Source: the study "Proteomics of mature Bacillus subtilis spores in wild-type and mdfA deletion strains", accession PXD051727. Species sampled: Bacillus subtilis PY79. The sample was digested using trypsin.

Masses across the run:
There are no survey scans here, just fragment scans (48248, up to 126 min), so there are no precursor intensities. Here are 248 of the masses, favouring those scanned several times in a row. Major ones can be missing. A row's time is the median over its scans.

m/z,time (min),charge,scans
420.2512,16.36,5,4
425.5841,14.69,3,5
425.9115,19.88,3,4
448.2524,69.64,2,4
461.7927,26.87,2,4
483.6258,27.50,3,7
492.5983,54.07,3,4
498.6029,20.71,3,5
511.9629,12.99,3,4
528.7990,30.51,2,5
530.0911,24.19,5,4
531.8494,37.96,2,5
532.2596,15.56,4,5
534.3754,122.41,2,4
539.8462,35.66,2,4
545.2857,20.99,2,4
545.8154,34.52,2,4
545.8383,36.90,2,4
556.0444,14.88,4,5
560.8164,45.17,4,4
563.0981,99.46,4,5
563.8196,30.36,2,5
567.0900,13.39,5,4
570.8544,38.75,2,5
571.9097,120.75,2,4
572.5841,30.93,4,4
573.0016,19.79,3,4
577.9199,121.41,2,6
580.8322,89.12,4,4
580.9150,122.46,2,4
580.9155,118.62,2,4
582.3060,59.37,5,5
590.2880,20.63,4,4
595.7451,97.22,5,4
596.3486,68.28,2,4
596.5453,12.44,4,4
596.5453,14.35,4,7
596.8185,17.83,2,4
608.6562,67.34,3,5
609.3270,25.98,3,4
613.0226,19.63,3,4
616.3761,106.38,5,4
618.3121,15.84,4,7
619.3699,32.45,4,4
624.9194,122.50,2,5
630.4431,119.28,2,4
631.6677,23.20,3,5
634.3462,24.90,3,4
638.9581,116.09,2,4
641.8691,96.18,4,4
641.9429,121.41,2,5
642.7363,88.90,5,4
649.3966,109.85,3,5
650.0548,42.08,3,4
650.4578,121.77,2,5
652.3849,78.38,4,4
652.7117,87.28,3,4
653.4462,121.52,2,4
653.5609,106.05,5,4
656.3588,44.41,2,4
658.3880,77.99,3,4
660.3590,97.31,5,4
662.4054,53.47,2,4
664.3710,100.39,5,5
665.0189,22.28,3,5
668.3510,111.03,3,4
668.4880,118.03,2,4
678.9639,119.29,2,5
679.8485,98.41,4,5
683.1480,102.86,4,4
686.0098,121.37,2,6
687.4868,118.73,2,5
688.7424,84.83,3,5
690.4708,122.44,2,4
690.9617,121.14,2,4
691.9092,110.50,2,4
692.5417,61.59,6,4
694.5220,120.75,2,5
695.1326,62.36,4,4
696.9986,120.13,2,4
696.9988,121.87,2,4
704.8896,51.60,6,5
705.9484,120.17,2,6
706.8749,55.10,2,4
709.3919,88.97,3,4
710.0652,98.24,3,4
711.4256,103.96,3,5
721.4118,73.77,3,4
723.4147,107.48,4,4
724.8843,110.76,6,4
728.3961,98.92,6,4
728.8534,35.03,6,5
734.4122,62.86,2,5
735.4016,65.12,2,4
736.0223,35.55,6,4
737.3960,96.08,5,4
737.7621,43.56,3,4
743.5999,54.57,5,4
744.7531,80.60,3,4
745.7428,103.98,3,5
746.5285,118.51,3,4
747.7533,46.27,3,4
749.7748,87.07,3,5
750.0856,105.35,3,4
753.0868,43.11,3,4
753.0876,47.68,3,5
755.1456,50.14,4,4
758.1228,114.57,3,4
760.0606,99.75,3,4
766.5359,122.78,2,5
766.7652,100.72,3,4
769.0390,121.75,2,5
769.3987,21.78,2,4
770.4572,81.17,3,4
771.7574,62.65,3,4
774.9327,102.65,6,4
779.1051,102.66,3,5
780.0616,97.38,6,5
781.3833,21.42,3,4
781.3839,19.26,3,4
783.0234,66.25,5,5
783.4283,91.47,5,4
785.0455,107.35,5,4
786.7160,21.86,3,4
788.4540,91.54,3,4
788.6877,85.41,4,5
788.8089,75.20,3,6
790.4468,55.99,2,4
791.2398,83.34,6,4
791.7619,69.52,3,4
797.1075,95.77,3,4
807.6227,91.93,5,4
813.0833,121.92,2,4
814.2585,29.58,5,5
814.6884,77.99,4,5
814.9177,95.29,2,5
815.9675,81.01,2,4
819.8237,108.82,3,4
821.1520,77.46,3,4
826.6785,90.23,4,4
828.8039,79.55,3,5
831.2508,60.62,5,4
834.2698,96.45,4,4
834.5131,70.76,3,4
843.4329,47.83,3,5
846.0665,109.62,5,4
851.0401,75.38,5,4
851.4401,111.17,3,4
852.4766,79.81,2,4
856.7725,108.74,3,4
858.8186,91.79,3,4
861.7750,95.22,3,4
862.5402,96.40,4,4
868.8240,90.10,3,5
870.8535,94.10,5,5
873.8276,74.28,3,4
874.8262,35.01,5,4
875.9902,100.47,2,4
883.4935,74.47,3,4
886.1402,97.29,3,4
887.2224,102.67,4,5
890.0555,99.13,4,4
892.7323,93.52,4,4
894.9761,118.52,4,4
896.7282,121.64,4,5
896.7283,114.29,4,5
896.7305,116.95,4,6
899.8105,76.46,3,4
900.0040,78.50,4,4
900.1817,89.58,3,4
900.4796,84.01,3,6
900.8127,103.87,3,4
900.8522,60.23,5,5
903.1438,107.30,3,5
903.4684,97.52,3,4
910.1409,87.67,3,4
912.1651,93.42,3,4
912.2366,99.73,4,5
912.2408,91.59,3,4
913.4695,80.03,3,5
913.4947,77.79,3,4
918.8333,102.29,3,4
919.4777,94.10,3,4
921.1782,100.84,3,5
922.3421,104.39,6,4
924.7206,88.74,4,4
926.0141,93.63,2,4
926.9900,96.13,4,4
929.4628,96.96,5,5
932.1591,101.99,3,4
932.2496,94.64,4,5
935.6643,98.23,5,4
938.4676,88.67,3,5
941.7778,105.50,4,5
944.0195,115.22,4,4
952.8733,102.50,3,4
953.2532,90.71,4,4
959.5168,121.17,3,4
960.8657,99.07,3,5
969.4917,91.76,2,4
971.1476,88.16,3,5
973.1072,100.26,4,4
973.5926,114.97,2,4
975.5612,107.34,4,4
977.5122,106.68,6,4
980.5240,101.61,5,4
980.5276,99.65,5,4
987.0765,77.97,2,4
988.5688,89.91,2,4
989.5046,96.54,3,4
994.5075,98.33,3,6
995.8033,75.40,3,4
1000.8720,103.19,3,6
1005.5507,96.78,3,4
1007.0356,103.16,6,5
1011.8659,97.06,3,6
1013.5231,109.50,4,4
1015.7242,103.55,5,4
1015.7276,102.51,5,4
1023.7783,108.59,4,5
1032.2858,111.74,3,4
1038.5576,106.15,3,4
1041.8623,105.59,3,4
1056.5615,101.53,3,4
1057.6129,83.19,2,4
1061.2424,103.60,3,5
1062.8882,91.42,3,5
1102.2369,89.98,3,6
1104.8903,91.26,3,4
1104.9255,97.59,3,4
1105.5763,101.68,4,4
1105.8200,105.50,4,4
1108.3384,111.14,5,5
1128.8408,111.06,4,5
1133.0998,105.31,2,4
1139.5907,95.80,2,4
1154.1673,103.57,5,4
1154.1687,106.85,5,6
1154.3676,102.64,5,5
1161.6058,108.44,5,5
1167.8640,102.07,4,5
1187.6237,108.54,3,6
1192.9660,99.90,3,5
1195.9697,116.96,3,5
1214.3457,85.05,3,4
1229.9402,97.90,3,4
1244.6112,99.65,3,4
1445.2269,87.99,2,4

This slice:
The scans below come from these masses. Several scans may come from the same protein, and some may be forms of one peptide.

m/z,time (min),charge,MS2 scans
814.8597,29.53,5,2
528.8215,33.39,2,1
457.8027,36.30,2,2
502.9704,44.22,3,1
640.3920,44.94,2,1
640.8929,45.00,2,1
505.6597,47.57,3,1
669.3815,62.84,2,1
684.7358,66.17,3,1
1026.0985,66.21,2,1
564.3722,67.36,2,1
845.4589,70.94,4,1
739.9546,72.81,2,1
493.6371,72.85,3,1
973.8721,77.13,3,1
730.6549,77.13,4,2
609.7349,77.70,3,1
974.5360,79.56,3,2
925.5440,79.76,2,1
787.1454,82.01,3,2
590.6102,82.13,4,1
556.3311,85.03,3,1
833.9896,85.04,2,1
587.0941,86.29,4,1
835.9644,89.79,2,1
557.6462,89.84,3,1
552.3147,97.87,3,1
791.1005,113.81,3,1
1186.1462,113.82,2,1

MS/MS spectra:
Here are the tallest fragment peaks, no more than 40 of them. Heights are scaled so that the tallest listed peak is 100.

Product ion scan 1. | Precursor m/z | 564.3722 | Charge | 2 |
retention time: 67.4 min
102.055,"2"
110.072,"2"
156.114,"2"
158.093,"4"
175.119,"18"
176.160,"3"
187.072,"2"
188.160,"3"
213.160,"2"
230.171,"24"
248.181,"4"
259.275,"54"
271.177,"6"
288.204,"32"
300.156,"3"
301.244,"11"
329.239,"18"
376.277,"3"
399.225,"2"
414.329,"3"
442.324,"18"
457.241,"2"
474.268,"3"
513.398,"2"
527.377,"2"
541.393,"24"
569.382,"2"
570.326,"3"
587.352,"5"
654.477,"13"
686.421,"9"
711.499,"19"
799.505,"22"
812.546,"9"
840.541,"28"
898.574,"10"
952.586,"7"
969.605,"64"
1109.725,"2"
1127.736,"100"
Peak assignments:
mz,ion
175.12,y1 +R
288.20,y2 +I
474.27,y4 +GE
587.35,y5 +L
686.42,y6 +V
799.51,y7 +I
329.24,b1 +(tmt)-V
442.32,b2 +I
541.39,b3 +V
654.48,b4 +L
711.50,b5 +G
840.54,b6 +E
158.09,y1-NH3
271.18,y2-NH3
457.24,y4-NH3
570.33,y5-NH3
301.24,a1
414.33,a2
513.40,a3
812.55,a6
1127.74,precursor
187.07,GE internal
213.16,IV internal
300.16,LGE internal
399.23,VLGE internal
102.06,imm(E)
230.17,intact tag
Leading candidate: (tmt)-VIVLGEIR (confidence 99%)
Protein: Electron transfer flavoprotein subunit alpha (etfA, P94551)

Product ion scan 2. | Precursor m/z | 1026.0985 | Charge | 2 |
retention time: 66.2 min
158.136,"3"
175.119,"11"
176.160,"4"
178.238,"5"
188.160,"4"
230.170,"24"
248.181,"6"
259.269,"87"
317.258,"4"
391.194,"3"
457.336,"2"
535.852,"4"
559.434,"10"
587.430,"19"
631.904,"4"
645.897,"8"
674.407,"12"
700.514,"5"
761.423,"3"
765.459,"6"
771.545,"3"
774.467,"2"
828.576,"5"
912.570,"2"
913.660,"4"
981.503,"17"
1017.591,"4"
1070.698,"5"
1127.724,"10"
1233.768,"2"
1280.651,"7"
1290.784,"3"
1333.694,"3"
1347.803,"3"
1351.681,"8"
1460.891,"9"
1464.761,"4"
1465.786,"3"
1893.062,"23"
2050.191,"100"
Peak assignments:
mz,ion
175.12,y1 +R
391.19,y3 +SE
761.42,y7
981.50,y9 +GY
1280.65,y12 +GLE
1351.68,y13 +A
1464.76,y14 +I
587.43,b1 +(tmt)-K(tmt)
700.51,b2 +I
771.55,b3 +A
828.58,b4 +G
1070.70,b6 +LE
1127.72,b7 +G
1290.78,b8 +Y
645.90,b8++
1347.80,b9 +G
674.41,b9++
1460.89,b10 +L
774.47,b11++ +S
765.46,b11-H2O++
559.43,a1
1017.59,precursor-NH3++
230.17,intact tag
Leading candidate: (tmt)-K(tmt)IAGLEGYGLSISER (confidence 99%)
Protein: Riboflavin biosynthesis protein RibBA (ribBA, P17620)

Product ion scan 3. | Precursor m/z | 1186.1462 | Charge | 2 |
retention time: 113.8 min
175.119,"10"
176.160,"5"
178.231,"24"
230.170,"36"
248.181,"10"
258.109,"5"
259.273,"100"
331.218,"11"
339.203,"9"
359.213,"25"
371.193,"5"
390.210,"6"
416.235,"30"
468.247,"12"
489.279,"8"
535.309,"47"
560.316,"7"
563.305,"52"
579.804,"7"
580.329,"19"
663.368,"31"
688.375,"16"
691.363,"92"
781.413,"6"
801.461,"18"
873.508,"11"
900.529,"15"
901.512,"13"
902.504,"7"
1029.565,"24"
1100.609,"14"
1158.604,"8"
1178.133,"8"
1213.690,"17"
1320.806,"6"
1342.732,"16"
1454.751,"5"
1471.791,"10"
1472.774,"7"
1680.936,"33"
Peak assignments:
mz,ion
175.12,y1 +R
390.21,y4 +GAS
489.28,y5 +V
560.32,y6 +A
688.38,y8 +GA
801.46,y9 +L
900.53,y10 +V
1100.61,y12 +AE
1213.69,y13 +L
1680.94,y17
359.21,b1 +(tmt)-E
416.24,b2 +G
563.31,b3 +F
691.36,b4 +Q
1029.57,b7 +PLQ
1158.60,b8 +E
1342.73,b10 +LA
1454.75,b11-NH3
331.22,a1
535.31,a3
663.37,a4
258.11,QE internal
339.20,QPL internal
371.19,LQE internal
468.25,PLQE internal
230.17,intact tag
Leading candidate: (tmt)-EGFQPLQELAEVLGAAVGASR (confidence 99%)
Protein: Electron transfer flavoprotein subunit alpha (etfA, P94551)

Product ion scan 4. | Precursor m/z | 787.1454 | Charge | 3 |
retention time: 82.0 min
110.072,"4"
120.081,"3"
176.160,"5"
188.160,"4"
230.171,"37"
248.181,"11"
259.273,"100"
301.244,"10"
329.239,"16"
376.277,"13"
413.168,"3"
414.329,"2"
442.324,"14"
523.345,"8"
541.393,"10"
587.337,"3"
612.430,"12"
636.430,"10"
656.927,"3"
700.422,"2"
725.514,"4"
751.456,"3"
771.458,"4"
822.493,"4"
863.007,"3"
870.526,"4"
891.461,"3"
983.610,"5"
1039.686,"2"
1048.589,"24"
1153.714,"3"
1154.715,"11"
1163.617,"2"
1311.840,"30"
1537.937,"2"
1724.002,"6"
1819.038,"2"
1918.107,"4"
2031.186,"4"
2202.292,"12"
Peak assignments:
mz,ion
376.28,y1 +K(tmt)
523.35,y2 +F
636.43,y3 +I
751.46,y4 +D
822.49,y5 +A
1048.59,y7 +PE
1163.62,y8 +D
1819.04,y12
1918.11,y13 +V
2031.19,y14 +I
329.24,b1 +(tmt)-V
442.32,b2 +I
541.39,b3 +V
612.43,b4 +A
725.51,b5 +I
1311.84,b8 +NK(tmt)D
1537.94,b10 +PE
1724.00,b12 +AD
301.24,a1
414.33,a2
413.17,DPEA internal
587.34,NK(tmt)D internal
700.42,INK(tmt)D internal
120.08,imm(F)
230.17,intact tag
Leading candidate: (tmt)-VIVAINK(tmt)DPEADIFK(tmt) (confidence 99%)
Protein: Electron transfer flavoprotein subunit alpha (etfA, P94551)

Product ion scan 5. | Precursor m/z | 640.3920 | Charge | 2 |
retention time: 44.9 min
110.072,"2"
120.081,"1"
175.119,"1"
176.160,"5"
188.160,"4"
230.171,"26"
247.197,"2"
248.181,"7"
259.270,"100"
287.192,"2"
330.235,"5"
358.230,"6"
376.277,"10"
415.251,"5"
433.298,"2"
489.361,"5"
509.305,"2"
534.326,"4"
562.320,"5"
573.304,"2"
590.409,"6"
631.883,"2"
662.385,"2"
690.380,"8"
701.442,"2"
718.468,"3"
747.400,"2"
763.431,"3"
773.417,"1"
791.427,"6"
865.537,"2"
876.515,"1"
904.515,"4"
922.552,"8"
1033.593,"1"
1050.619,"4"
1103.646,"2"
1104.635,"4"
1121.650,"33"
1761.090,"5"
Peak assignments:
mz,ion
376.28,y1 +K(tmt)
489.36,y2 +L
590.41,y3 +T
718.47,y4 +Q
865.54,y5 +F
922.55,y6 +G
358.23,b1 +(tmt)-Q
415.25,b2 +G
562.32,b3 +F
690.38,b4 +Q
791.43,b5 +T
904.52,b6 +L
701.44,y4-NH3
773.42,b5-H2O
330.24,a1
534.33,a3
662.39,a4
763.43,a5
876.52,a6
631.88,precursor-NH3++
120.08,imm(F)
230.17,intact tag
Leading candidate: (tmt)-QGFQTLK(tmt) (confidence 99%)
Protein: L-Ala-D/L-Glu epimerase (ykfB, O34508)

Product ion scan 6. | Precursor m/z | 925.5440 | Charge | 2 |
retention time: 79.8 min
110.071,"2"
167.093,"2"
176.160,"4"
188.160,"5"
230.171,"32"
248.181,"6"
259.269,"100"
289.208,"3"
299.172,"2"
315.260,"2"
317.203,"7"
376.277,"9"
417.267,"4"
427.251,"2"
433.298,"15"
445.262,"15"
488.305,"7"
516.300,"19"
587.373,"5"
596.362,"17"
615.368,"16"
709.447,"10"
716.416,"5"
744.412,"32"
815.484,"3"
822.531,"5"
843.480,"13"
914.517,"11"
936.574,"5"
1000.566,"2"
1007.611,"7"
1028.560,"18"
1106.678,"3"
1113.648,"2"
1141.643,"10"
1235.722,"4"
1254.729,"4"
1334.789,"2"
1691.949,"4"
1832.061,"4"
Peak assignments:
mz,ion
376.28,y1 +K(tmt)
433.30,y2 +G
596.36,y3 +Y
709.45,y4 +L
822.53,y5 +L
936.57,y6 +N
1007.61,y7 +A
1106.68,y8 +V
1235.72,y9 +E
1334.79,y10 +V
317.20,b1 +(tmt)-S
445.26,b2 +Q
516.30,b3 +A
615.37,b4 +V
744.41,b5 +E
843.48,b6 +V
914.52,b7 +A
1028.56,b8 +N
1141.64,b9 +L
1254.73,b10 +L
427.25,b2-H2O
289.21,a1
417.27,a2
488.31,a3
587.37,a4
716.42,a5
815.48,a6
1000.57,a8
1113.65,a9
299.17,QAV internal
230.17,intact tag
Leading candidate: (tmt)-SQAVEVANLLYGK(tmt) (confidence 99%)
Protein: Uncharacterized protein YqfT (yqfT, P54477)

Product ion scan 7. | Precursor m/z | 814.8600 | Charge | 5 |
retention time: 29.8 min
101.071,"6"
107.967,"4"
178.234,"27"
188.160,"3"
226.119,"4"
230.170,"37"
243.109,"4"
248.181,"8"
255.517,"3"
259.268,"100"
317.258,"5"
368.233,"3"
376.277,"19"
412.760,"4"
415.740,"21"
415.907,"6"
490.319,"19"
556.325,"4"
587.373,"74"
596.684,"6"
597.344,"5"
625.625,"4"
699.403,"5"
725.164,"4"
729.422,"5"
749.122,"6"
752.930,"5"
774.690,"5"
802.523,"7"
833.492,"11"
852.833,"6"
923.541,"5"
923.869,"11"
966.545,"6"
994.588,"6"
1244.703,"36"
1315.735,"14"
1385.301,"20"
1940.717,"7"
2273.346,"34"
Peak assignments: -
Leading candidate: unknown

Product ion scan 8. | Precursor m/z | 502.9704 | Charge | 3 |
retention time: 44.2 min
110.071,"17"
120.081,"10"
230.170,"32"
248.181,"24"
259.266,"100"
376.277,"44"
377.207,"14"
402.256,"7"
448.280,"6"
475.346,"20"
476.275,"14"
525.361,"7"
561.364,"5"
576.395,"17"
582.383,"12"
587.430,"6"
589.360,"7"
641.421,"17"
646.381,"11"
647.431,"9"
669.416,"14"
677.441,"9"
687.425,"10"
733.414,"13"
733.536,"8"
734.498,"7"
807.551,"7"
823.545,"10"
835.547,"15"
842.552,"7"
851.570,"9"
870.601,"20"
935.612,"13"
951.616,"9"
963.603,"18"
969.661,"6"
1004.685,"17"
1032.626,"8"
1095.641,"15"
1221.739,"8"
Peak assignments:
mz,ion
376.28,y1 +K(tmt)
475.35,y2 +V
576.40,y3 +T
677.44,y4 +T
377.21,b1 +(tmt)-M(ox)
476.28,b2 +V
589.36,b3 +I
646.38,b4 +G
733.41,b5 +S
525.36,b3-CH4SO
582.38,b4-CH4SO
669.42,b5-CH4SO
448.28,a2
561.36,a3
230.17,intact tag
Leading candidate: (tmt)-M(ox)VIGSPTTVK(tmt) (confidence 99%)
Protein: Uncharacterized protein YceB (yceB, O34504)

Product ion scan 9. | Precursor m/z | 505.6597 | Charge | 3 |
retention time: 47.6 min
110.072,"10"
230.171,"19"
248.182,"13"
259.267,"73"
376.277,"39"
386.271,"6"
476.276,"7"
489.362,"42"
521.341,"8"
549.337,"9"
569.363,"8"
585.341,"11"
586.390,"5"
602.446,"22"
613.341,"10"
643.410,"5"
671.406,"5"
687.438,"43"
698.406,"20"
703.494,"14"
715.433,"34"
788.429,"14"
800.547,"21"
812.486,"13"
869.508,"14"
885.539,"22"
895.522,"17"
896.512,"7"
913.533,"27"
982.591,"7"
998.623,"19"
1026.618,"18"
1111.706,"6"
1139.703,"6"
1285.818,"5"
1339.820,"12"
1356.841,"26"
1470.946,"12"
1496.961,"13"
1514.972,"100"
Peak assignments:
mz,ion
376.28,y1 +K(tmt)
489.36,y2 +L
602.45,y3 +L
703.49,y4 +T
800.55,y5 +P
386.27,b1 +(tmt)-R
586.39,b3 +VT
715.43,b4 +E
812.49,b5 +P
913.53,b6 +T
1026.62,b7 +L
1139.70,b8 +L
1111.71,y8-H2O
569.36,b3-NH3
698.41,b4-NH3
895.52,b6-H2O
896.51,b6-NH3
687.44,a4
885.54,a6
998.62,a7
1514.97,precursor
230.17,intact tag
Leading candidate: (tmt)-RVTEPTLLK(tmt) (confidence 99%)
Protein: Uncharacterized protein YqgE (yqgE, P54487)

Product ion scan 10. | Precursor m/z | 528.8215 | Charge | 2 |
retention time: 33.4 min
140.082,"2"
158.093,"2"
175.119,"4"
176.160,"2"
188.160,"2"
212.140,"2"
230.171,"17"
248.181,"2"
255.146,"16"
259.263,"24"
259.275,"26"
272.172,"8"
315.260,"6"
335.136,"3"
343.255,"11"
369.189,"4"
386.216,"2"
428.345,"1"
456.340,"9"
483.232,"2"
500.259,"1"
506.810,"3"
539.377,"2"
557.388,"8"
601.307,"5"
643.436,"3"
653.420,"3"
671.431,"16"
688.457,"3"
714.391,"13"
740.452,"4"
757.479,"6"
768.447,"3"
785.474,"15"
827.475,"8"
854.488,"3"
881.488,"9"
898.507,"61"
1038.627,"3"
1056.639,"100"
Peak assignments:
mz,ion
175.12,y1 +R
272.17,y2 +P
386.22,y3 +N
500.26,y4 +N
601.31,y5 +T
714.39,y6 +L
343.26,b1 +(tmt)-L
456.34,b2 +L
557.39,b3 +T
671.43,b4 +N
785.47,b5 +N
158.09,y1-NH3
255.15,y2-NH3
369.19,y3-NH3
483.23,y4-NH3
539.38,b3-H2O
653.42,b4-H2O
768.45,b5-NH3
315.26,a1
428.35,a2
643.44,a4
757.48,a5
1056.64,precursor
230.17,intact tag
Leading candidate: (tmt)-LLTNNPR (confidence 99%)
Protein: Riboflavin biosynthesis protein RibBA (ribBA, P17620)

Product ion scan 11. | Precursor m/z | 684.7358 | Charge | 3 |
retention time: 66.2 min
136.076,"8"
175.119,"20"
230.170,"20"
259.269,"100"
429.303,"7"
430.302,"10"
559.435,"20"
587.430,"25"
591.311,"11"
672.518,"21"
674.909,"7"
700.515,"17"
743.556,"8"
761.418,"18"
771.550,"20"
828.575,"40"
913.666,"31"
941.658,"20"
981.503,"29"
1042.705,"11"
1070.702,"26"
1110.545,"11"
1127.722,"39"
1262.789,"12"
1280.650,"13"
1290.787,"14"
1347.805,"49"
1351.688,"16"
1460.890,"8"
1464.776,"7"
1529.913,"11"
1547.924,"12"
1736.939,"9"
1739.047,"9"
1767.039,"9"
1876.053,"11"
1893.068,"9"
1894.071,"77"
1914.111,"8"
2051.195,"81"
Peak assignments:
mz,ion
175.12,y1 +R
591.31,y5
761.42,y7 +GL
981.50,y9 +GY
1110.55,y10 +E
1280.65,y12 +GL
1351.69,y13 +A
1464.78,y14 +I
587.43,b1 +(tmt)-K(tmt)
700.52,b2 +I
771.55,b3 +A
828.58,b4 +G
941.66,b5 +L
1070.70,b6 +E
1127.72,b7 +G
1290.79,b8 +Y
1347.81,b9 +G
1460.89,b10 +L
1547.92,b11 +S
1529.91,b11-H2O
559.44,a1
672.52,a2
743.56,a3
913.67,a5
1042.71,a6
1262.79,a8
2051.20,precursor
136.08,imm(Y)
230.17,intact tag
Leading candidate: (tmt)-K(tmt)IAGLEGYGLSISER at M+1 (confidence 99%)
Protein: Riboflavin biosynthesis protein RibBA (ribBA, P17620)

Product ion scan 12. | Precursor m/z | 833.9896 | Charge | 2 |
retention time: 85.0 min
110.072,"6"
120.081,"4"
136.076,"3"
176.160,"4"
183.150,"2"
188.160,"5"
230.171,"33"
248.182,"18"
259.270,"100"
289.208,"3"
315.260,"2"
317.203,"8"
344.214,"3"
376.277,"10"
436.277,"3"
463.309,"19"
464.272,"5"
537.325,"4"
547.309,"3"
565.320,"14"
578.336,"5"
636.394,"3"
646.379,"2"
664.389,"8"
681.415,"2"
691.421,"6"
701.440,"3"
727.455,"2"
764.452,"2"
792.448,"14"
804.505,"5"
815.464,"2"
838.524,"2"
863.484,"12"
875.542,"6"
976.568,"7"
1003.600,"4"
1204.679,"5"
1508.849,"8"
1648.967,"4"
Peak assignments:
mz,ion
376.28,y1 +K(tmt)
463.31,y2 +S
578.34,y3 +D
691.42,y4 +L
804.51,y5 +L
875.54,y6 +A
1003.60,y7 +Q
317.20,b1 +(tmt)-S
464.27,b2 +F
565.32,b3 +T
664.39,b4 +V
792.45,b5 +Q
863.48,b6 +A
976.57,b7 +L
1204.68,b9 +LD
547.31,b3-H2O
646.38,b4-H2O
289.21,a1
436.28,a2
537.33,a3
636.39,a4
764.45,a5
120.08,imm(F)
230.17,intact tag
Leading candidate: (tmt)-SFTVQALLDSK(tmt) (confidence 99%)
Protein: Riboflavin biosynthesis protein RibBA (ribBA, P17620)

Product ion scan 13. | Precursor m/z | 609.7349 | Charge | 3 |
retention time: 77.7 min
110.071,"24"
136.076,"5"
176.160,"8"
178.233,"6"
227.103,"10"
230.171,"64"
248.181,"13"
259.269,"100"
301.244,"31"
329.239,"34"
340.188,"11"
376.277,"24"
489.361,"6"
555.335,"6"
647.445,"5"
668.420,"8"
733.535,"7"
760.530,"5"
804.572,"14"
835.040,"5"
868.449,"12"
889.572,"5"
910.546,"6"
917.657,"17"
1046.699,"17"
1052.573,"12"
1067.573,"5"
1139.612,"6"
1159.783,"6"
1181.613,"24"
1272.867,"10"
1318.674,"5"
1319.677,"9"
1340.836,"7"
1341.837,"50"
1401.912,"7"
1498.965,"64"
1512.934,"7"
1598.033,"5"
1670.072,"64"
Peak assignments:
mz,ion
376.28,y1 +K(tmt)
733.54,y2 +K(tmt)
804.57,y3 +A
917.66,y4 +I
1046.70,y5 +E
1159.78,y6 +I
1272.87,y7 +L
1401.91,y8 +E
1498.97,y9 +P
329.24,b1 +(tmt)-V
555.34,b3 +PE
668.42,b4 +L
910.55,b6 +IE
301.24,a1
340.19,PEL internal
230.17,intact tag
Leading candidate: (tmt)-VPELIEIAK(tmt)K(tmt) (confidence 99%)
Protein: Riboflavin biosynthesis protein RibBA (ribBA, P17620)

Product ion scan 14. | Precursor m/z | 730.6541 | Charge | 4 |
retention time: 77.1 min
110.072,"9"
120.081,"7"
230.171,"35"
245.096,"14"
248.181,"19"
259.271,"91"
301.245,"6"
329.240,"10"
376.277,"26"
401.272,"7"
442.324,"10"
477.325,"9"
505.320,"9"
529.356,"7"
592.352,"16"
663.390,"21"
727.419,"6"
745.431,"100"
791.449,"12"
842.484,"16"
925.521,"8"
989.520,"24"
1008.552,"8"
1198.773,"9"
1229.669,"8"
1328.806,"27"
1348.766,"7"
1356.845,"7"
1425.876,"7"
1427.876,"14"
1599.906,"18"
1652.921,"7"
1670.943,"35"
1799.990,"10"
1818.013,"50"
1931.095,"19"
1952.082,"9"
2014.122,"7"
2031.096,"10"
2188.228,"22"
Peak assignments:
mz,ion
376.28,y1 +K(tmt)
505.32,y2 +E
592.35,y3 +S
663.39,y4 +A
791.45,y5 +Q
1229.67,y9
1599.91,y12 +TIR
1670.94,y13 +A
1818.01,y14 +F
1931.10,y15 +I
329.24,b1 +(tmt)-V
442.32,b2 +I
529.36,b3 +S
745.43,b5 +TD
842.48,b6 +P
989.52,b7 +M(ox)
1008.55,b16++
1652.92,y13-H2O
1799.99,y14-H2O
2014.12,y16-CH4SO
727.42,b5-H2O
925.52,b7-CH4SO
1952.08,b16-CH4SO
301.25,a1
245.10,PM(ox) internal
120.08,imm(F)
230.17,intact tag
Leading candidate: (tmt)-VISTDPM(ox)IFATIRPNNIQASEK(tmt) (confidence 99%)
Protein: Electron transfer flavoprotein subunit alpha (etfA, P94551)

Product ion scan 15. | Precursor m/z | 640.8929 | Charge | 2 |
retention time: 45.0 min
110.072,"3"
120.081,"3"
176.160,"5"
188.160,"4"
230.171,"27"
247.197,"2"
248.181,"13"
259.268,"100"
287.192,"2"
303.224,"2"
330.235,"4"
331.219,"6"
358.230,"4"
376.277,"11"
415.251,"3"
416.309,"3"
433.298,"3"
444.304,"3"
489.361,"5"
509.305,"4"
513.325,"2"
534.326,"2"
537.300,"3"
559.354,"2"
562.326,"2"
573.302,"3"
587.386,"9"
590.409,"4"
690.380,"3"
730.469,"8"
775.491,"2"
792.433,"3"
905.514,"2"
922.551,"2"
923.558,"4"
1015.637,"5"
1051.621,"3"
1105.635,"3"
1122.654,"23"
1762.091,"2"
Peak assignments:
mz,ion
376.28,y1 +K(tmt)
489.36,y2 +L
590.41,y3 +T
922.55,y6 +GFQ
358.23,b1 +(tmt)-Q
415.25,b2 +G
562.33,b3 +F
690.38,b4 +Q
330.24,a1
534.33,a3
120.08,imm(F)
230.17,intact tag
923.56,y6 13C
Leading candidate: (tmt)-QGFQTLK(tmt) at M+1 (confidence 85%)
Protein: L-Ala-D/L-Glu epimerase (ykfB, O34508)

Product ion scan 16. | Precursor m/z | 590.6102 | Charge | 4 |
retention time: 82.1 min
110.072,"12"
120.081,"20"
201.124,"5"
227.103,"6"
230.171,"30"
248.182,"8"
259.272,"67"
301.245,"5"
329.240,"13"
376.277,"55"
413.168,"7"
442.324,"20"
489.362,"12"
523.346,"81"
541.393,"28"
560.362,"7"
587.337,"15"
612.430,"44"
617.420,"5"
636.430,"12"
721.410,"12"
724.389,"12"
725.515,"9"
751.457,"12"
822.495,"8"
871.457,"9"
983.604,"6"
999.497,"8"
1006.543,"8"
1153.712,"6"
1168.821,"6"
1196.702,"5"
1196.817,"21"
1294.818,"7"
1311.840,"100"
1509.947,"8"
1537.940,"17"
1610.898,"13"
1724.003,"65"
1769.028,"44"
Same neutral mass as scan 4, in a different charge state and at about the same time. Shared peaks include scan 4's b8, b10, b12, y1, y2, y3, y4 and y5.
Peak assignments:
mz,ion
376.28,y1 +K(tmt)
523.35,y2 +F
636.43,y3 +I
751.46,y4 +D
822.50,y5 +A
329.24,b1 +(tmt)-V
442.32,b2 +I
541.39,b3 +V
612.43,b4 +A
725.52,b5 +I
1196.82,b7 +NK(tmt)
1311.84,b8 +D
1537.94,b10 +PE
1724.00,b12 +AD
1294.82,b8-NH3
301.25,a1
1168.82,a7
1509.95,a10
227.10,PE internal
413.17,DPEA internal
587.34,NK(tmt)D internal
120.08,imm(F)
230.17,intact tag
Leading candidate: (tmt)-VIVAINK(tmt)DPEADIFK(tmt) (confidence 99%)
Protein: Electron transfer flavoprotein subunit alpha (etfA, P94551)

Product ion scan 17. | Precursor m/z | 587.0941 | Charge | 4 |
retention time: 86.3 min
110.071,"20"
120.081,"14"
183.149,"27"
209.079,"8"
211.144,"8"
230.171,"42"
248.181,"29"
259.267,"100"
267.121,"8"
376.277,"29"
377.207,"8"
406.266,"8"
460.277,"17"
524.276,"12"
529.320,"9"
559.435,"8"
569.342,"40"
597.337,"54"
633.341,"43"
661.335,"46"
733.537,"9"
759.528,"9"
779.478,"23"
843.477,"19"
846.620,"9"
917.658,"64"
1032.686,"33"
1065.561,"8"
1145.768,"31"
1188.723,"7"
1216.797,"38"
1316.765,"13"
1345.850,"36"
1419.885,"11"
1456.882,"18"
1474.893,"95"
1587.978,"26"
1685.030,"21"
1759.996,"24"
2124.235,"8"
Peak assignments:
mz,ion
376.28,y1 +K(tmt)
733.54,y2 +K(tmt)
846.62,y3 +L
917.66,y4 +A
1032.69,y5 +D
1145.77,y6 +L
1216.80,y7 +A
1345.85,y8 +E
1474.89,y9 +E
1587.98,y10 +I
1685.03,y11 +P
377.21,b1 +(tmt)-M(ox)
524.28,b2 +F
661.34,b3 +H
1456.88,y9-H2O
460.28,b2-CH4SO
597.34,b3-CH4SO
1065.56,b7-CH4SO
633.34,a3
183.15,PI-CO internal
211.14,PI internal
110.07,imm(H)
120.08,imm(F)
230.17,intact tag
Leading candidate: (tmt)-M(ox)FHPIEEALDALK(tmt)K(tmt) (confidence 99%)
Protein: Riboflavin biosynthesis protein RibBA (ribBA, P17620)

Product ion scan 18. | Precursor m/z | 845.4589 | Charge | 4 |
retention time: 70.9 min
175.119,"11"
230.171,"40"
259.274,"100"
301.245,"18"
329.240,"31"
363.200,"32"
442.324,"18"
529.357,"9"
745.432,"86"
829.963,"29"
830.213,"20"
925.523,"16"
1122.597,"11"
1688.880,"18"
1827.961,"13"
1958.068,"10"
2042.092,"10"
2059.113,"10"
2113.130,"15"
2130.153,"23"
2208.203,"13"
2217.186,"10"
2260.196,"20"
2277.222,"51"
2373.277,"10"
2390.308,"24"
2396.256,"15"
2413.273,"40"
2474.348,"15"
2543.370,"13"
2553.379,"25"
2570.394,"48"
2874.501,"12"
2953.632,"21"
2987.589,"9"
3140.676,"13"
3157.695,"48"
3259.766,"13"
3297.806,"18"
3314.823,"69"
Relative to scan 14, the neutral mass is about 459.22 Da heavier. The peaks in common include that scan's b1, b2, b3 and b5. Shifted by that mass: that scan's y4 to 1122.60 (y8 here), y9 to 1688.88 (y13 here), y12 to 2059.11 (y16 here), y13 to 2130.15 (y17 here), y14 to 2277.22 (y18 here).
Peak assignments:
mz,ion
175.12,y1 +R
363.20,y3 +TS
1122.60,y8
1688.88,y13
1958.07,y15 +IR
2059.11,y16 +T
2130.15,y17 +A
2277.22,y18 +F
2390.31,y19 +I
329.24,b1 +(tmt)-V
442.32,b2 +I
529.36,b3 +S
745.43,b5 +TD
1827.96,y14-NH3
2042.09,y16-NH3
2113.13,y17-NH3
2260.20,y18-NH3
2373.28,y19-NH3
2570.39,y21-CH4SO
925.52,b7-CH4SO
301.25,a1
230.17,intact tag
Leading candidate: (tmt)-VISTDPM(ox)IFATIRPNNIQASEK(tmt)DTSR (confidence 99%)
Protein: Electron transfer flavoprotein subunit alpha (etfA, P94551)

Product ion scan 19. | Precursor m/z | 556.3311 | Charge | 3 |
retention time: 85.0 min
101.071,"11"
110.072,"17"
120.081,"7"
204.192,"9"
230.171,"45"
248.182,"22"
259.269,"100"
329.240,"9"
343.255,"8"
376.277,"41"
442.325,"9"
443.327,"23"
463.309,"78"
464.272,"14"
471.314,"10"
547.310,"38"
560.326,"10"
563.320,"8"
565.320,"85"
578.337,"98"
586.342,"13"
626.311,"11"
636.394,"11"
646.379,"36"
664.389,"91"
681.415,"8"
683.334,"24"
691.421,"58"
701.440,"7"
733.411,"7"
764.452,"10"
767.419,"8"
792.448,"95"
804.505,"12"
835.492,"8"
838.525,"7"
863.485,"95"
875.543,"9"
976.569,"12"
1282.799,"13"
Same neutral mass as scan 12, at another charge and at about the same time. Recurring here: scan 12's b6, b7, y1, y2, y3, y4, y5 and y6.
Peak assignments:
mz,ion
376.28,y1 +K(tmt)
463.31,y2 +S
578.34,y3 +D
691.42,y4 +L
804.51,y5 +L
875.54,y6 +A
464.27,b2 +(tmt)-SF
565.32,b3 +T
664.39,b4 +V
792.45,b5 +Q
863.49,b6 +A
976.57,b7 +L
560.33,y3-H2O
547.31,b3-H2O
646.38,b4-H2O
636.39,a4
764.45,a5
835.49,a6
101.07,imm(Q)
120.08,imm(F)
230.17,intact tag
Leading candidate: (tmt)-SFTVQALLDSK(tmt) (confidence 99%)
Protein: Riboflavin biosynthesis protein RibBA (ribBA, P17620)

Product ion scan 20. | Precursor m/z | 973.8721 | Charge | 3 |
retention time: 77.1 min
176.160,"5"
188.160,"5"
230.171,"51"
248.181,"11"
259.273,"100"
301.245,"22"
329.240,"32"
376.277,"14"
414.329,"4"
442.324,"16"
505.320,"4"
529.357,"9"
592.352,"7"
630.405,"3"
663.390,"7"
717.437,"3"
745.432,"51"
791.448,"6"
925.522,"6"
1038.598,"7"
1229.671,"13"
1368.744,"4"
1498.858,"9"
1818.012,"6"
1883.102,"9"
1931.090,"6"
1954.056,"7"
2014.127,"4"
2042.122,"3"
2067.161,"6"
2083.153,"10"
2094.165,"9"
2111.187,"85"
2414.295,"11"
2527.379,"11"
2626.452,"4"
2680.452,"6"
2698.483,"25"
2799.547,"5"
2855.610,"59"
The same neutral mass as scan 14, at another charge and at about the same time. The peaks in common include scan 14's y1, y2, y3, y4, y5, y9, y14 and y15.
Peak assignments:
mz,ion
376.28,y1 +K(tmt)
505.32,y2 +E
592.35,y3 +S
663.39,y4 +A
791.45,y5 +Q
1229.67,y9
1498.86,y11 +IR
1818.01,y14 +FAT
1931.09,y15 +I
329.24,b1 +(tmt)-V
442.32,b2 +I
529.36,b3 +S
630.41,b4 +T
745.43,b5 +D
1368.74,y10-NH3
2014.13,y16-CH4SO
2111.19,y17-CH4SO
2414.30,y20-CH4SO
2527.38,y21-CH4SO
925.52,b7-CH4SO
301.25,a1
414.33,a2
717.44,a5
230.17,intact tag
Leading candidate: (tmt)-VISTDPM(ox)IFATIRPNNIQASEK(tmt) (confidence 99%)
Protein: Electron transfer flavoprotein subunit alpha (etfA, P94551)

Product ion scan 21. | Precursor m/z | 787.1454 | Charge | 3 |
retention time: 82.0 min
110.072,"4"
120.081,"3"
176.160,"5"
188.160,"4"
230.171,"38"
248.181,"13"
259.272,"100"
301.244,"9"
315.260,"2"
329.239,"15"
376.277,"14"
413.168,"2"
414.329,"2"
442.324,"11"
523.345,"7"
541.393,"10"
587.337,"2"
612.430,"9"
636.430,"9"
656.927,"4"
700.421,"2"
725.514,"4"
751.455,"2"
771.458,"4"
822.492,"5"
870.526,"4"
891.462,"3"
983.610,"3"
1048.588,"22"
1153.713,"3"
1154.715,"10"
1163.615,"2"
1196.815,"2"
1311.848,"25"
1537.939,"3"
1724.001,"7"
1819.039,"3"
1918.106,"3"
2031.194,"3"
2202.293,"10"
The same precursor as scan 4 and at about the same time. The peaks in common include scan 4's y3, y4, y5, y7, y8, y12, y13 and y14.
Peak assignments:
mz,ion
376.28,y1 +K(tmt)
523.35,y2 +F
636.43,y3 +I
751.46,y4 +D
822.49,y5 +A
1048.59,y7 +PE
1163.62,y8 +D
1819.04,y12
1918.11,y13 +V
2031.19,y14 +I
329.24,b1 +(tmt)-V
442.32,b2 +I
541.39,b3 +V
612.43,b4 +A
725.51,b5 +I
1196.82,b7 +NK(tmt)
1311.85,b8 +D
1537.94,b10 +PE
1724.00,b12 +AD
301.24,a1
414.33,a2
413.17,DPEA internal
587.34,NK(tmt)D internal
700.42,INK(tmt)D internal
120.08,imm(F)
230.17,intact tag
Leading candidate: (tmt)-VIVAINK(tmt)DPEADIFK(tmt) (confidence 99%)
Protein: Electron transfer flavoprotein subunit alpha (etfA, P94551)

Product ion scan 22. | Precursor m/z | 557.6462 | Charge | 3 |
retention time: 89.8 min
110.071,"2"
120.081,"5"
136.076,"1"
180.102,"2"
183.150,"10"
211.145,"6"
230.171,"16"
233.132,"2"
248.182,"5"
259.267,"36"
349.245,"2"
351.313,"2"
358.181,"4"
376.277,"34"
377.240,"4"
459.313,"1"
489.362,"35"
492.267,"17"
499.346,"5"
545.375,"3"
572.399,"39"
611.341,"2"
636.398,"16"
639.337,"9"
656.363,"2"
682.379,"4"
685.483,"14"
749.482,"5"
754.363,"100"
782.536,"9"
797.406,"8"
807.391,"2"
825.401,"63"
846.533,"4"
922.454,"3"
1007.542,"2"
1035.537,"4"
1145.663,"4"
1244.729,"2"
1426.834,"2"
Peak assignments:
mz,ion
376.28,y1 +K(tmt)
489.36,y2 +L
636.40,y3 +M(ox)
749.48,y4 +L
846.53,y5 +P
377.24,b1 +(tmt)-F
492.27,b2 +D
639.34,b3 +F
754.36,b4 +D
825.40,b5 +A
922.45,b6 +P
1035.54,b7 +L
572.40,y3-CH4SO
685.48,y4-CH4SO
782.54,y5-CH4SO
807.39,b5-H2O
349.25,a1
611.34,a3
797.41,a5
1007.54,a7
183.15,PL-CO internal
211.15,PL internal
358.18,PLM(ox) internal
120.08,imm(F)
230.17,intact tag
Leading candidate: (tmt)-FDFDAPLM(ox)LK(tmt) (confidence 99%)
Protein: L-Ala-D/L-Glu epimerase (ykfB, O34508)

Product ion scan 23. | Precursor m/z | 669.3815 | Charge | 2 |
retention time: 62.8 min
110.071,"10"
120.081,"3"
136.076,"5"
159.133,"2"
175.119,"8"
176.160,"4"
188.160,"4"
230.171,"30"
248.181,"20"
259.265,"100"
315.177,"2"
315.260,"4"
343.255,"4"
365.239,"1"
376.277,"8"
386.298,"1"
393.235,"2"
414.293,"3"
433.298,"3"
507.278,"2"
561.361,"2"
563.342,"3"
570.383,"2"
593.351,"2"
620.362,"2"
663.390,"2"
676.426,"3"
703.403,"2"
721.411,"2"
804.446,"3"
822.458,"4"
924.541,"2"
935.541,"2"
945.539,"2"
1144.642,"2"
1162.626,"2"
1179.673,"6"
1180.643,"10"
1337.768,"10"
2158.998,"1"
Peak assignments:
mz,ion
175.12,y1 +R
945.54,y8
393.24,b1 +(tmt)-Y
507.28,b2 +N
620.36,b3 +L
721.41,b4 +T
822.46,b5 +T
935.54,b6 +L
703.40,b4-H2O
804.45,b5-H2O
365.24,a1
1337.77,precursor
136.08,imm(Y)
230.17,intact tag
Leading candidate: (tmt)-YNLTTLVER (confidence 90%)
Protein: Riboflavin biosynthesis protein RibBA (ribBA, P17620)

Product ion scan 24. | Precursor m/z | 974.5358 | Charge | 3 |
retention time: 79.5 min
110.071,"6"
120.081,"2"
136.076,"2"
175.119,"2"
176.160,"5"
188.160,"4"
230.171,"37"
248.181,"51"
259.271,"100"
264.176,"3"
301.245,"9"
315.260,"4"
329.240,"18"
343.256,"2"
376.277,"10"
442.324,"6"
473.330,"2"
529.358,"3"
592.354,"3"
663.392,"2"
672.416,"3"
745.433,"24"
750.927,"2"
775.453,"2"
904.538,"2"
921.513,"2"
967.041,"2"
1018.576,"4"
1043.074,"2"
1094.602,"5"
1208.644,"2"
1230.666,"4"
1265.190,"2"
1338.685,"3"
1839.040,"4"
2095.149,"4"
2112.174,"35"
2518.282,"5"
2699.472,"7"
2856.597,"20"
Peak assignments:
mz,ion
376.28,y1 +K(tmt)
592.35,y3 +SE
663.39,y4 +A
904.54,y6 +IQ
1018.58,y7 +N
1230.67,y9 +PN(deam)
329.24,b1 +(tmt)-V
442.32,b2 +I
529.36,b3 +S
745.43,b5 +TD
1208.64,b20++
2112.17,y17-CH4SO
1839.04,b15-CH4SO
301.25,a1
120.08,imm(F)
230.17,intact tag
Leading candidate: (tmt)-VISTDPM(ox)IFATIRPN(deam)NIQASEK(tmt) at M+1 (confidence 90%)
Protein: Electron transfer flavoprotein subunit alpha (etfA, P94551)

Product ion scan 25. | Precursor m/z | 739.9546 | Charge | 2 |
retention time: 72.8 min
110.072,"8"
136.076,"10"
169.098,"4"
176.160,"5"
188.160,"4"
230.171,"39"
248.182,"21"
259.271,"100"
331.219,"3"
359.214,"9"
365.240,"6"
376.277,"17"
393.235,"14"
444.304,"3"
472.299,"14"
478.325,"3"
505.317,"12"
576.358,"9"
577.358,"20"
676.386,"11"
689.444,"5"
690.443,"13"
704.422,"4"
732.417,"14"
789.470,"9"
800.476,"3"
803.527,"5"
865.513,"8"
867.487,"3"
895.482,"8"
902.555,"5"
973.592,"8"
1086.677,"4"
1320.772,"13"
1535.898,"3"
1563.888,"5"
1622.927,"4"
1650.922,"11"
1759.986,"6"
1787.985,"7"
Peak assignments:
mz,ion
376.28,y1 +K(tmt)
505.32,y2 +E
676.39,y4 +GN
789.47,y5 +L
902.56,y6 +L
973.59,y7 +A
1086.68,y8 +L
393.24,b1 +(tmt)-Y
577.36,b3 +LA
690.44,b4 +L
803.53,b5 +L
365.24,a1
478.33,a2
136.08,imm(Y)
230.17,intact tag
Leading candidate: (tmt)-YLALLGNEK(tmt) (confidence 99%)
Protein: Uncharacterized peptidase YuxL (yuxL, P39839)

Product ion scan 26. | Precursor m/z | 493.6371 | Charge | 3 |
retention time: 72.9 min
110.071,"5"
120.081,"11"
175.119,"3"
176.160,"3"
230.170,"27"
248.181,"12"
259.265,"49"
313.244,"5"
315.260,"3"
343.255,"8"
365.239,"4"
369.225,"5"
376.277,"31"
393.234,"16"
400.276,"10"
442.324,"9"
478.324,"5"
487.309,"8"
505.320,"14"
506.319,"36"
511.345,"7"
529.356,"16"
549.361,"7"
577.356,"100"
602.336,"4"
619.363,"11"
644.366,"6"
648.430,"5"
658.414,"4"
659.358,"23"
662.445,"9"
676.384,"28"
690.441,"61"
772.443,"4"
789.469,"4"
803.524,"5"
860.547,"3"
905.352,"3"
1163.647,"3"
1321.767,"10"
Same neutral mass as scan 25, at another charge and at about the same time. Shared peaks include scan 25's b1, b3, b4, b5, y1, y2, y4 and y5.
Peak assignments:
mz,ion
376.28,y1 +K(tmt)
505.32,y2 +E
619.36,y3 +N
676.38,y4 +G
789.47,y5 +L
393.23,b1 +(tmt)-Y
506.32,b2 +L
577.36,b3 +A
690.44,b4 +L
803.52,b5 +L
860.55,b6 +G
487.31,y2-H2O
602.34,y3-NH3
659.36,y4-NH3
772.44,y5-NH3
365.24,a1
478.32,a2
549.36,a3
662.45,a4
230.17,intact tag
Leading candidate: (tmt)-YLALLGNEK(tmt) (confidence 99%)
Protein: Uncharacterized peptidase YuxL (yuxL, P39839)

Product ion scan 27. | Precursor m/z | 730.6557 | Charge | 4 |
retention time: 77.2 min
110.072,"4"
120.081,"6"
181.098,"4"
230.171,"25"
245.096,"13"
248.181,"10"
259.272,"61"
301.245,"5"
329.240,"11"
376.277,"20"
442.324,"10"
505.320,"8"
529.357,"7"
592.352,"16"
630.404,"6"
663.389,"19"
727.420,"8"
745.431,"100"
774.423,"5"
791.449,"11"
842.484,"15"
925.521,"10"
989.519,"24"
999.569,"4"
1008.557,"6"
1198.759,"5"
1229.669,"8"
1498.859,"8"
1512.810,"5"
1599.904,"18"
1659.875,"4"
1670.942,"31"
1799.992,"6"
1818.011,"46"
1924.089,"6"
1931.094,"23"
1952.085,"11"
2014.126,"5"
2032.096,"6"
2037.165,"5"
Same neutral mass as scan 20, in a different charge state and at about the same time. The peaks in common include that scan's y2, y3, y4, y5, y9, y11, y14 and y15.
Peak assignments:
mz,ion
376.28,y1 +K(tmt)
505.32,y2 +E
592.35,y3 +S
663.39,y4 +A
791.45,y5 +Q
1229.67,y9
1498.86,y11 +IR
1599.90,y12 +T
1670.94,y13 +A
1818.01,y14 +F
1931.09,y15 +I
329.24,b1 +(tmt)-V
442.32,b2 +I
529.36,b3 +S
630.40,b4 +T
745.43,b5 +D
842.48,b6 +P
989.52,b7 +M(ox)
774.42,y5-NH3
1799.99,y14-H2O
2014.13,y16-CH4SO
727.42,b5-H2O
925.52,b7-CH4SO
1952.09,b16-CH4SO
301.25,a1
245.10,PM(ox) internal
120.08,imm(F)
230.17,intact tag
Leading candidate: (tmt)-VISTDPM(ox)IFATIRPNNIQASEK(tmt) (confidence 99%)
Protein: Electron transfer flavoprotein subunit alpha (etfA, P94551)

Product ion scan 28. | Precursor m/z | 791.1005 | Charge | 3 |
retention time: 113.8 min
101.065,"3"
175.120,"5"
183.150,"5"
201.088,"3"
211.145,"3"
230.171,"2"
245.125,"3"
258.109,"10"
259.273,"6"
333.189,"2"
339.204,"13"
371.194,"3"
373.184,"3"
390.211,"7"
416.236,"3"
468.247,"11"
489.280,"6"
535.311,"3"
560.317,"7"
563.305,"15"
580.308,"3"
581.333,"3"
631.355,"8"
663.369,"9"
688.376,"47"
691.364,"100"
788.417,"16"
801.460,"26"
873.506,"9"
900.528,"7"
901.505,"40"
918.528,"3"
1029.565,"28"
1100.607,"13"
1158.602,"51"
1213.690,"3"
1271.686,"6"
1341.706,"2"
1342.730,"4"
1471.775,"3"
Same neutral mass as scan 3, at another charge and at about the same time. Shared peaks include that scan's y4, y5, y6, y8, y9, y10, y12 and y13.
Peak assignments:
mz,ion
175.12,y1 +R
333.19,y3 +AS
390.21,y4 +G
489.28,y5 +V
560.32,y6 +A
631.36,y7 +A
688.38,y8 +G
801.46,y9 +L
900.53,y10 +V
1100.61,y12 +AE
1213.69,y13 +L
416.24,b2 +(tmt)-EG
563.31,b3 +F
691.36,b4 +Q
788.42,b5 +P
901.51,b6 +L
1029.57,b7 +Q
1158.60,b8 +E
1271.69,b9 +L
1342.73,b10 +A
1471.78,b11 +E
245.13,y2-NH3
373.18,y4-NH3
535.31,a3
663.37,a4
873.51,a6
183.15,PL-CO internal
201.09,AE internal
211.15,PL internal
258.11,QE internal
339.20,QPL internal
371.19,LQE internal
468.25,PLQE internal
581.33,PLQEL internal
230.17,intact tag
Leading candidate: (tmt)-EGFQPLQELAEVLGAAVGASR (confidence 99%)
Protein: Electron transfer flavoprotein subunit alpha (etfA, P94551)

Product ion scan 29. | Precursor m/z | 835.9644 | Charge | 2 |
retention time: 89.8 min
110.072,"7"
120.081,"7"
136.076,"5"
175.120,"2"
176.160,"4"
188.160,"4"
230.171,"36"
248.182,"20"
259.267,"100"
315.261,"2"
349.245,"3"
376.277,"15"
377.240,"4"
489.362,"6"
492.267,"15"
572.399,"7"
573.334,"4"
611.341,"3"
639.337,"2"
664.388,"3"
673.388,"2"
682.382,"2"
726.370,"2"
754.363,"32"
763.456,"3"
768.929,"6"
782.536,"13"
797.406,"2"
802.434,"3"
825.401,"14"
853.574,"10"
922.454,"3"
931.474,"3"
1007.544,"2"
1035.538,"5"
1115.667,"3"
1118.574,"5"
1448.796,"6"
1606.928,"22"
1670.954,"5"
Same neutral mass as scan 22, at another charge and at about the same time. Recurring here: scan 22's b2, b3, b4, b5, b6, b7, y1 and y2.
Peak assignments:
mz,ion
376.28,y1 +K(tmt)
489.36,y2 +L
377.24,b1 +(tmt)-F
492.27,b2 +D
639.34,b3 +F
754.36,b4 +D
825.40,b5 +A
922.45,b6 +P
1035.54,b7 +L
572.40,y3-CH4SO
782.54,y5-CH4SO
853.57,y6-CH4SO
1115.67,y8-CH4SO
1118.57,b8-CH4SO
349.25,a1
611.34,a3
726.37,a4
797.41,a5
1007.54,a7
120.08,imm(F)
230.17,intact tag
Leading candidate: (tmt)-FDFDAPLM(ox)LK(tmt) (confidence 99%)
Protein: L-Ala-D/L-Glu epimerase (ykfB, O34508)

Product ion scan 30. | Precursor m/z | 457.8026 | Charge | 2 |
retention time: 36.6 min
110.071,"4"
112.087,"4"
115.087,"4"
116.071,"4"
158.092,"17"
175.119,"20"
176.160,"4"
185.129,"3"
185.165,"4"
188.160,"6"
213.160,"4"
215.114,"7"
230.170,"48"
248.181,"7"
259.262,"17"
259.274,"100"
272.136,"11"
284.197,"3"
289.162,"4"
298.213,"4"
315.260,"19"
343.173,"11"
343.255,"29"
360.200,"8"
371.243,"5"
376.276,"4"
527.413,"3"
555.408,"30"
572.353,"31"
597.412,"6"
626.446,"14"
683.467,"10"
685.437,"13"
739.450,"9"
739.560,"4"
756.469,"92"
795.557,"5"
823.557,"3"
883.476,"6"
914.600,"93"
Peak assignments:
mz,ion
175.12,y1 +R
289.16,y3 +GG
360.20,y4 +A
572.35,y6 +IV
343.26,b1 +(tmt)-I
555.41,b3 +IV
626.45,b4 +A
683.47,b5 +G
158.09,y1-NH3
215.11,y2-NH3
272.14,y3-NH3
343.17,y4-NH3
315.26,a1
527.41,a3
914.60,precursor
284.20,IVA internal
112.09,imm(R-NH3)
230.17,intact tag
Leading candidate: (tmt)-IIVAGGR (confidence 99%)
Protein: Electron transfer flavoprotein subunit alpha (etfA, P94551)

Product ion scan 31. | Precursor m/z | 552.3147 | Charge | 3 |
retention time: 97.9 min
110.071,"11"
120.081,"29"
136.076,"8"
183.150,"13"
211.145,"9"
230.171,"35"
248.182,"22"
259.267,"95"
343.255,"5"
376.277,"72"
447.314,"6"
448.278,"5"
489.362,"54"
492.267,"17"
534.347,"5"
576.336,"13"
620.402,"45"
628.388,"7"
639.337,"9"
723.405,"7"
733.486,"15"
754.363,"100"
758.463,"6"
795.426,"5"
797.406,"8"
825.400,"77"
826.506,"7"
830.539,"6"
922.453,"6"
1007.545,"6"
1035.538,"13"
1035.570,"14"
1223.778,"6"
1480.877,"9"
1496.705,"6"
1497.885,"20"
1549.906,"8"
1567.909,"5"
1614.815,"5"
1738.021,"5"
Compared with scan 29, this peptide measures about 15.99 Da lighter. Recurring here: scan 29's b2, b3, b4, b5, b6, b7, y1 and y2.
Peak assignments:
mz,ion
376.28,y1 +K(tmt)
489.36,y2 +L
620.40,y3 +M
733.49,y4 +L
830.54,y5 +P
492.27,b2 +(tmt)-FD
639.34,b3 +F
754.36,b4 +D
825.40,b5 +A
922.45,b6 +P
1035.54,b7 +L
797.41,a5
1007.55,a7
183.15,PL-CO internal
211.15,PL internal
120.08,imm(F)
230.17,intact tag
Leading candidate: (tmt)-FDFDAPLMLK(tmt) (confidence 99%)
Protein: L-Ala-D/L-Glu epimerase (ykfB, O34508)

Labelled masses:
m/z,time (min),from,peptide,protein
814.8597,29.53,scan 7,unlabelled,-
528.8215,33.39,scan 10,(tmt)-LLTNNPR,ribBA
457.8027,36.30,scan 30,(tmt)-IIVAGGR,etfA
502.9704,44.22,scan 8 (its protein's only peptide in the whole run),(tmt)-M(ox)VIGSPTTVK(tmt),yceB (rests on one peptide)
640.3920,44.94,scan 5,(tmt)-QGFQTLK(tmt),ykfB
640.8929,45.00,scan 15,(tmt)-QGFQTLK(tmt) at M+1,ykfB
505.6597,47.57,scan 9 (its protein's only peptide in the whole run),(tmt)-RVTEPTLLK(tmt),yqgE (rests on one peptide)
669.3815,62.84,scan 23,(tmt)-YNLTTLVER,ribBA
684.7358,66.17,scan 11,(tmt)-K(tmt)IAGLEGYGLSISER at M+1,ribBA
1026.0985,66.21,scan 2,(tmt)-K(tmt)IAGLEGYGLSISER,ribBA
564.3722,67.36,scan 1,(tmt)-VIVLGEIR,etfA
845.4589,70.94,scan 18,(tmt)-VISTDPM(ox)IFATIRPNNIQASEK(tmt)DTSR,etfA
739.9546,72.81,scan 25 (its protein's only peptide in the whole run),(tmt)-YLALLGNEK(tmt),yuxL (rests on one peptide)
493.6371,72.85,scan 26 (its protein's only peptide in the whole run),(tmt)-YLALLGNEK(tmt),yuxL (rests on one peptide)
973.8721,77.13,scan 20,(tmt)-VISTDPM(ox)IFATIRPNNIQASEK(tmt),etfA
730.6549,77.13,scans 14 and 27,(tmt)-VISTDPM(ox)IFATIRPNNIQASEK(tmt),etfA
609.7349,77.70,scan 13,(tmt)-VPELIEIAK(tmt)K(tmt),ribBA
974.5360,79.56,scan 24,(tmt)-VISTDPM(ox)IFATIRPN(deam)NIQASEK(tmt) at M+1,etfA
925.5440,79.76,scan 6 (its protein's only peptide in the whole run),(tmt)-SQAVEVANLLYGK(tmt),yqfT (rests on one peptide)
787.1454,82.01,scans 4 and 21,(tmt)-VIVAINK(tmt)DPEADIFK(tmt),etfA
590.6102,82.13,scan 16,(tmt)-VIVAINK(tmt)DPEADIFK(tmt),etfA
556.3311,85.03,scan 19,(tmt)-SFTVQALLDSK(tmt),ribBA
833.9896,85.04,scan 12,(tmt)-SFTVQALLDSK(tmt),ribBA
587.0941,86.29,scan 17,(tmt)-M(ox)FHPIEEALDALK(tmt)K(tmt),ribBA
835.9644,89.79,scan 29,(tmt)-FDFDAPLM(ox)LK(tmt),ykfB
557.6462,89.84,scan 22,(tmt)-FDFDAPLM(ox)LK(tmt),ykfB
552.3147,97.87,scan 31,(tmt)-FDFDAPLMLK(tmt),ykfB
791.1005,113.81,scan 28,(tmt)-EGFQPLQELAEVLGAAVGASR,etfA
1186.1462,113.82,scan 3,(tmt)-EGFQPLQELAEVLGAAVGASR,etfA

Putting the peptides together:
- Scans 1, 3, 4, 14, 16, 18, 20, 21, 24, 27, 28 and 30: 6 peptides of Electron transfer flavoprotein subunit alpha (etfA, P94551). These scans cover residues 5-12, 144-169, 205-211, 217-237 and 283-297 of its 325 residues.
- Scans 2, 10, 11, 12, 13, 17, 19 and 23: 6 peptides of Riboflavin biosynthesis protein RibBA (ribBA, P17620). These scans cover residues 1-14, 103-113, 173-182, 198-206 and 349-370 of its 398 residues.
- Scans 5, 15, 22, 29 and 31: 2 peptides of L-Ala-D/L-Glu epimerase (ykfB, O34508). These scans cover residues 154-160 and 320-329 of its 366 residues.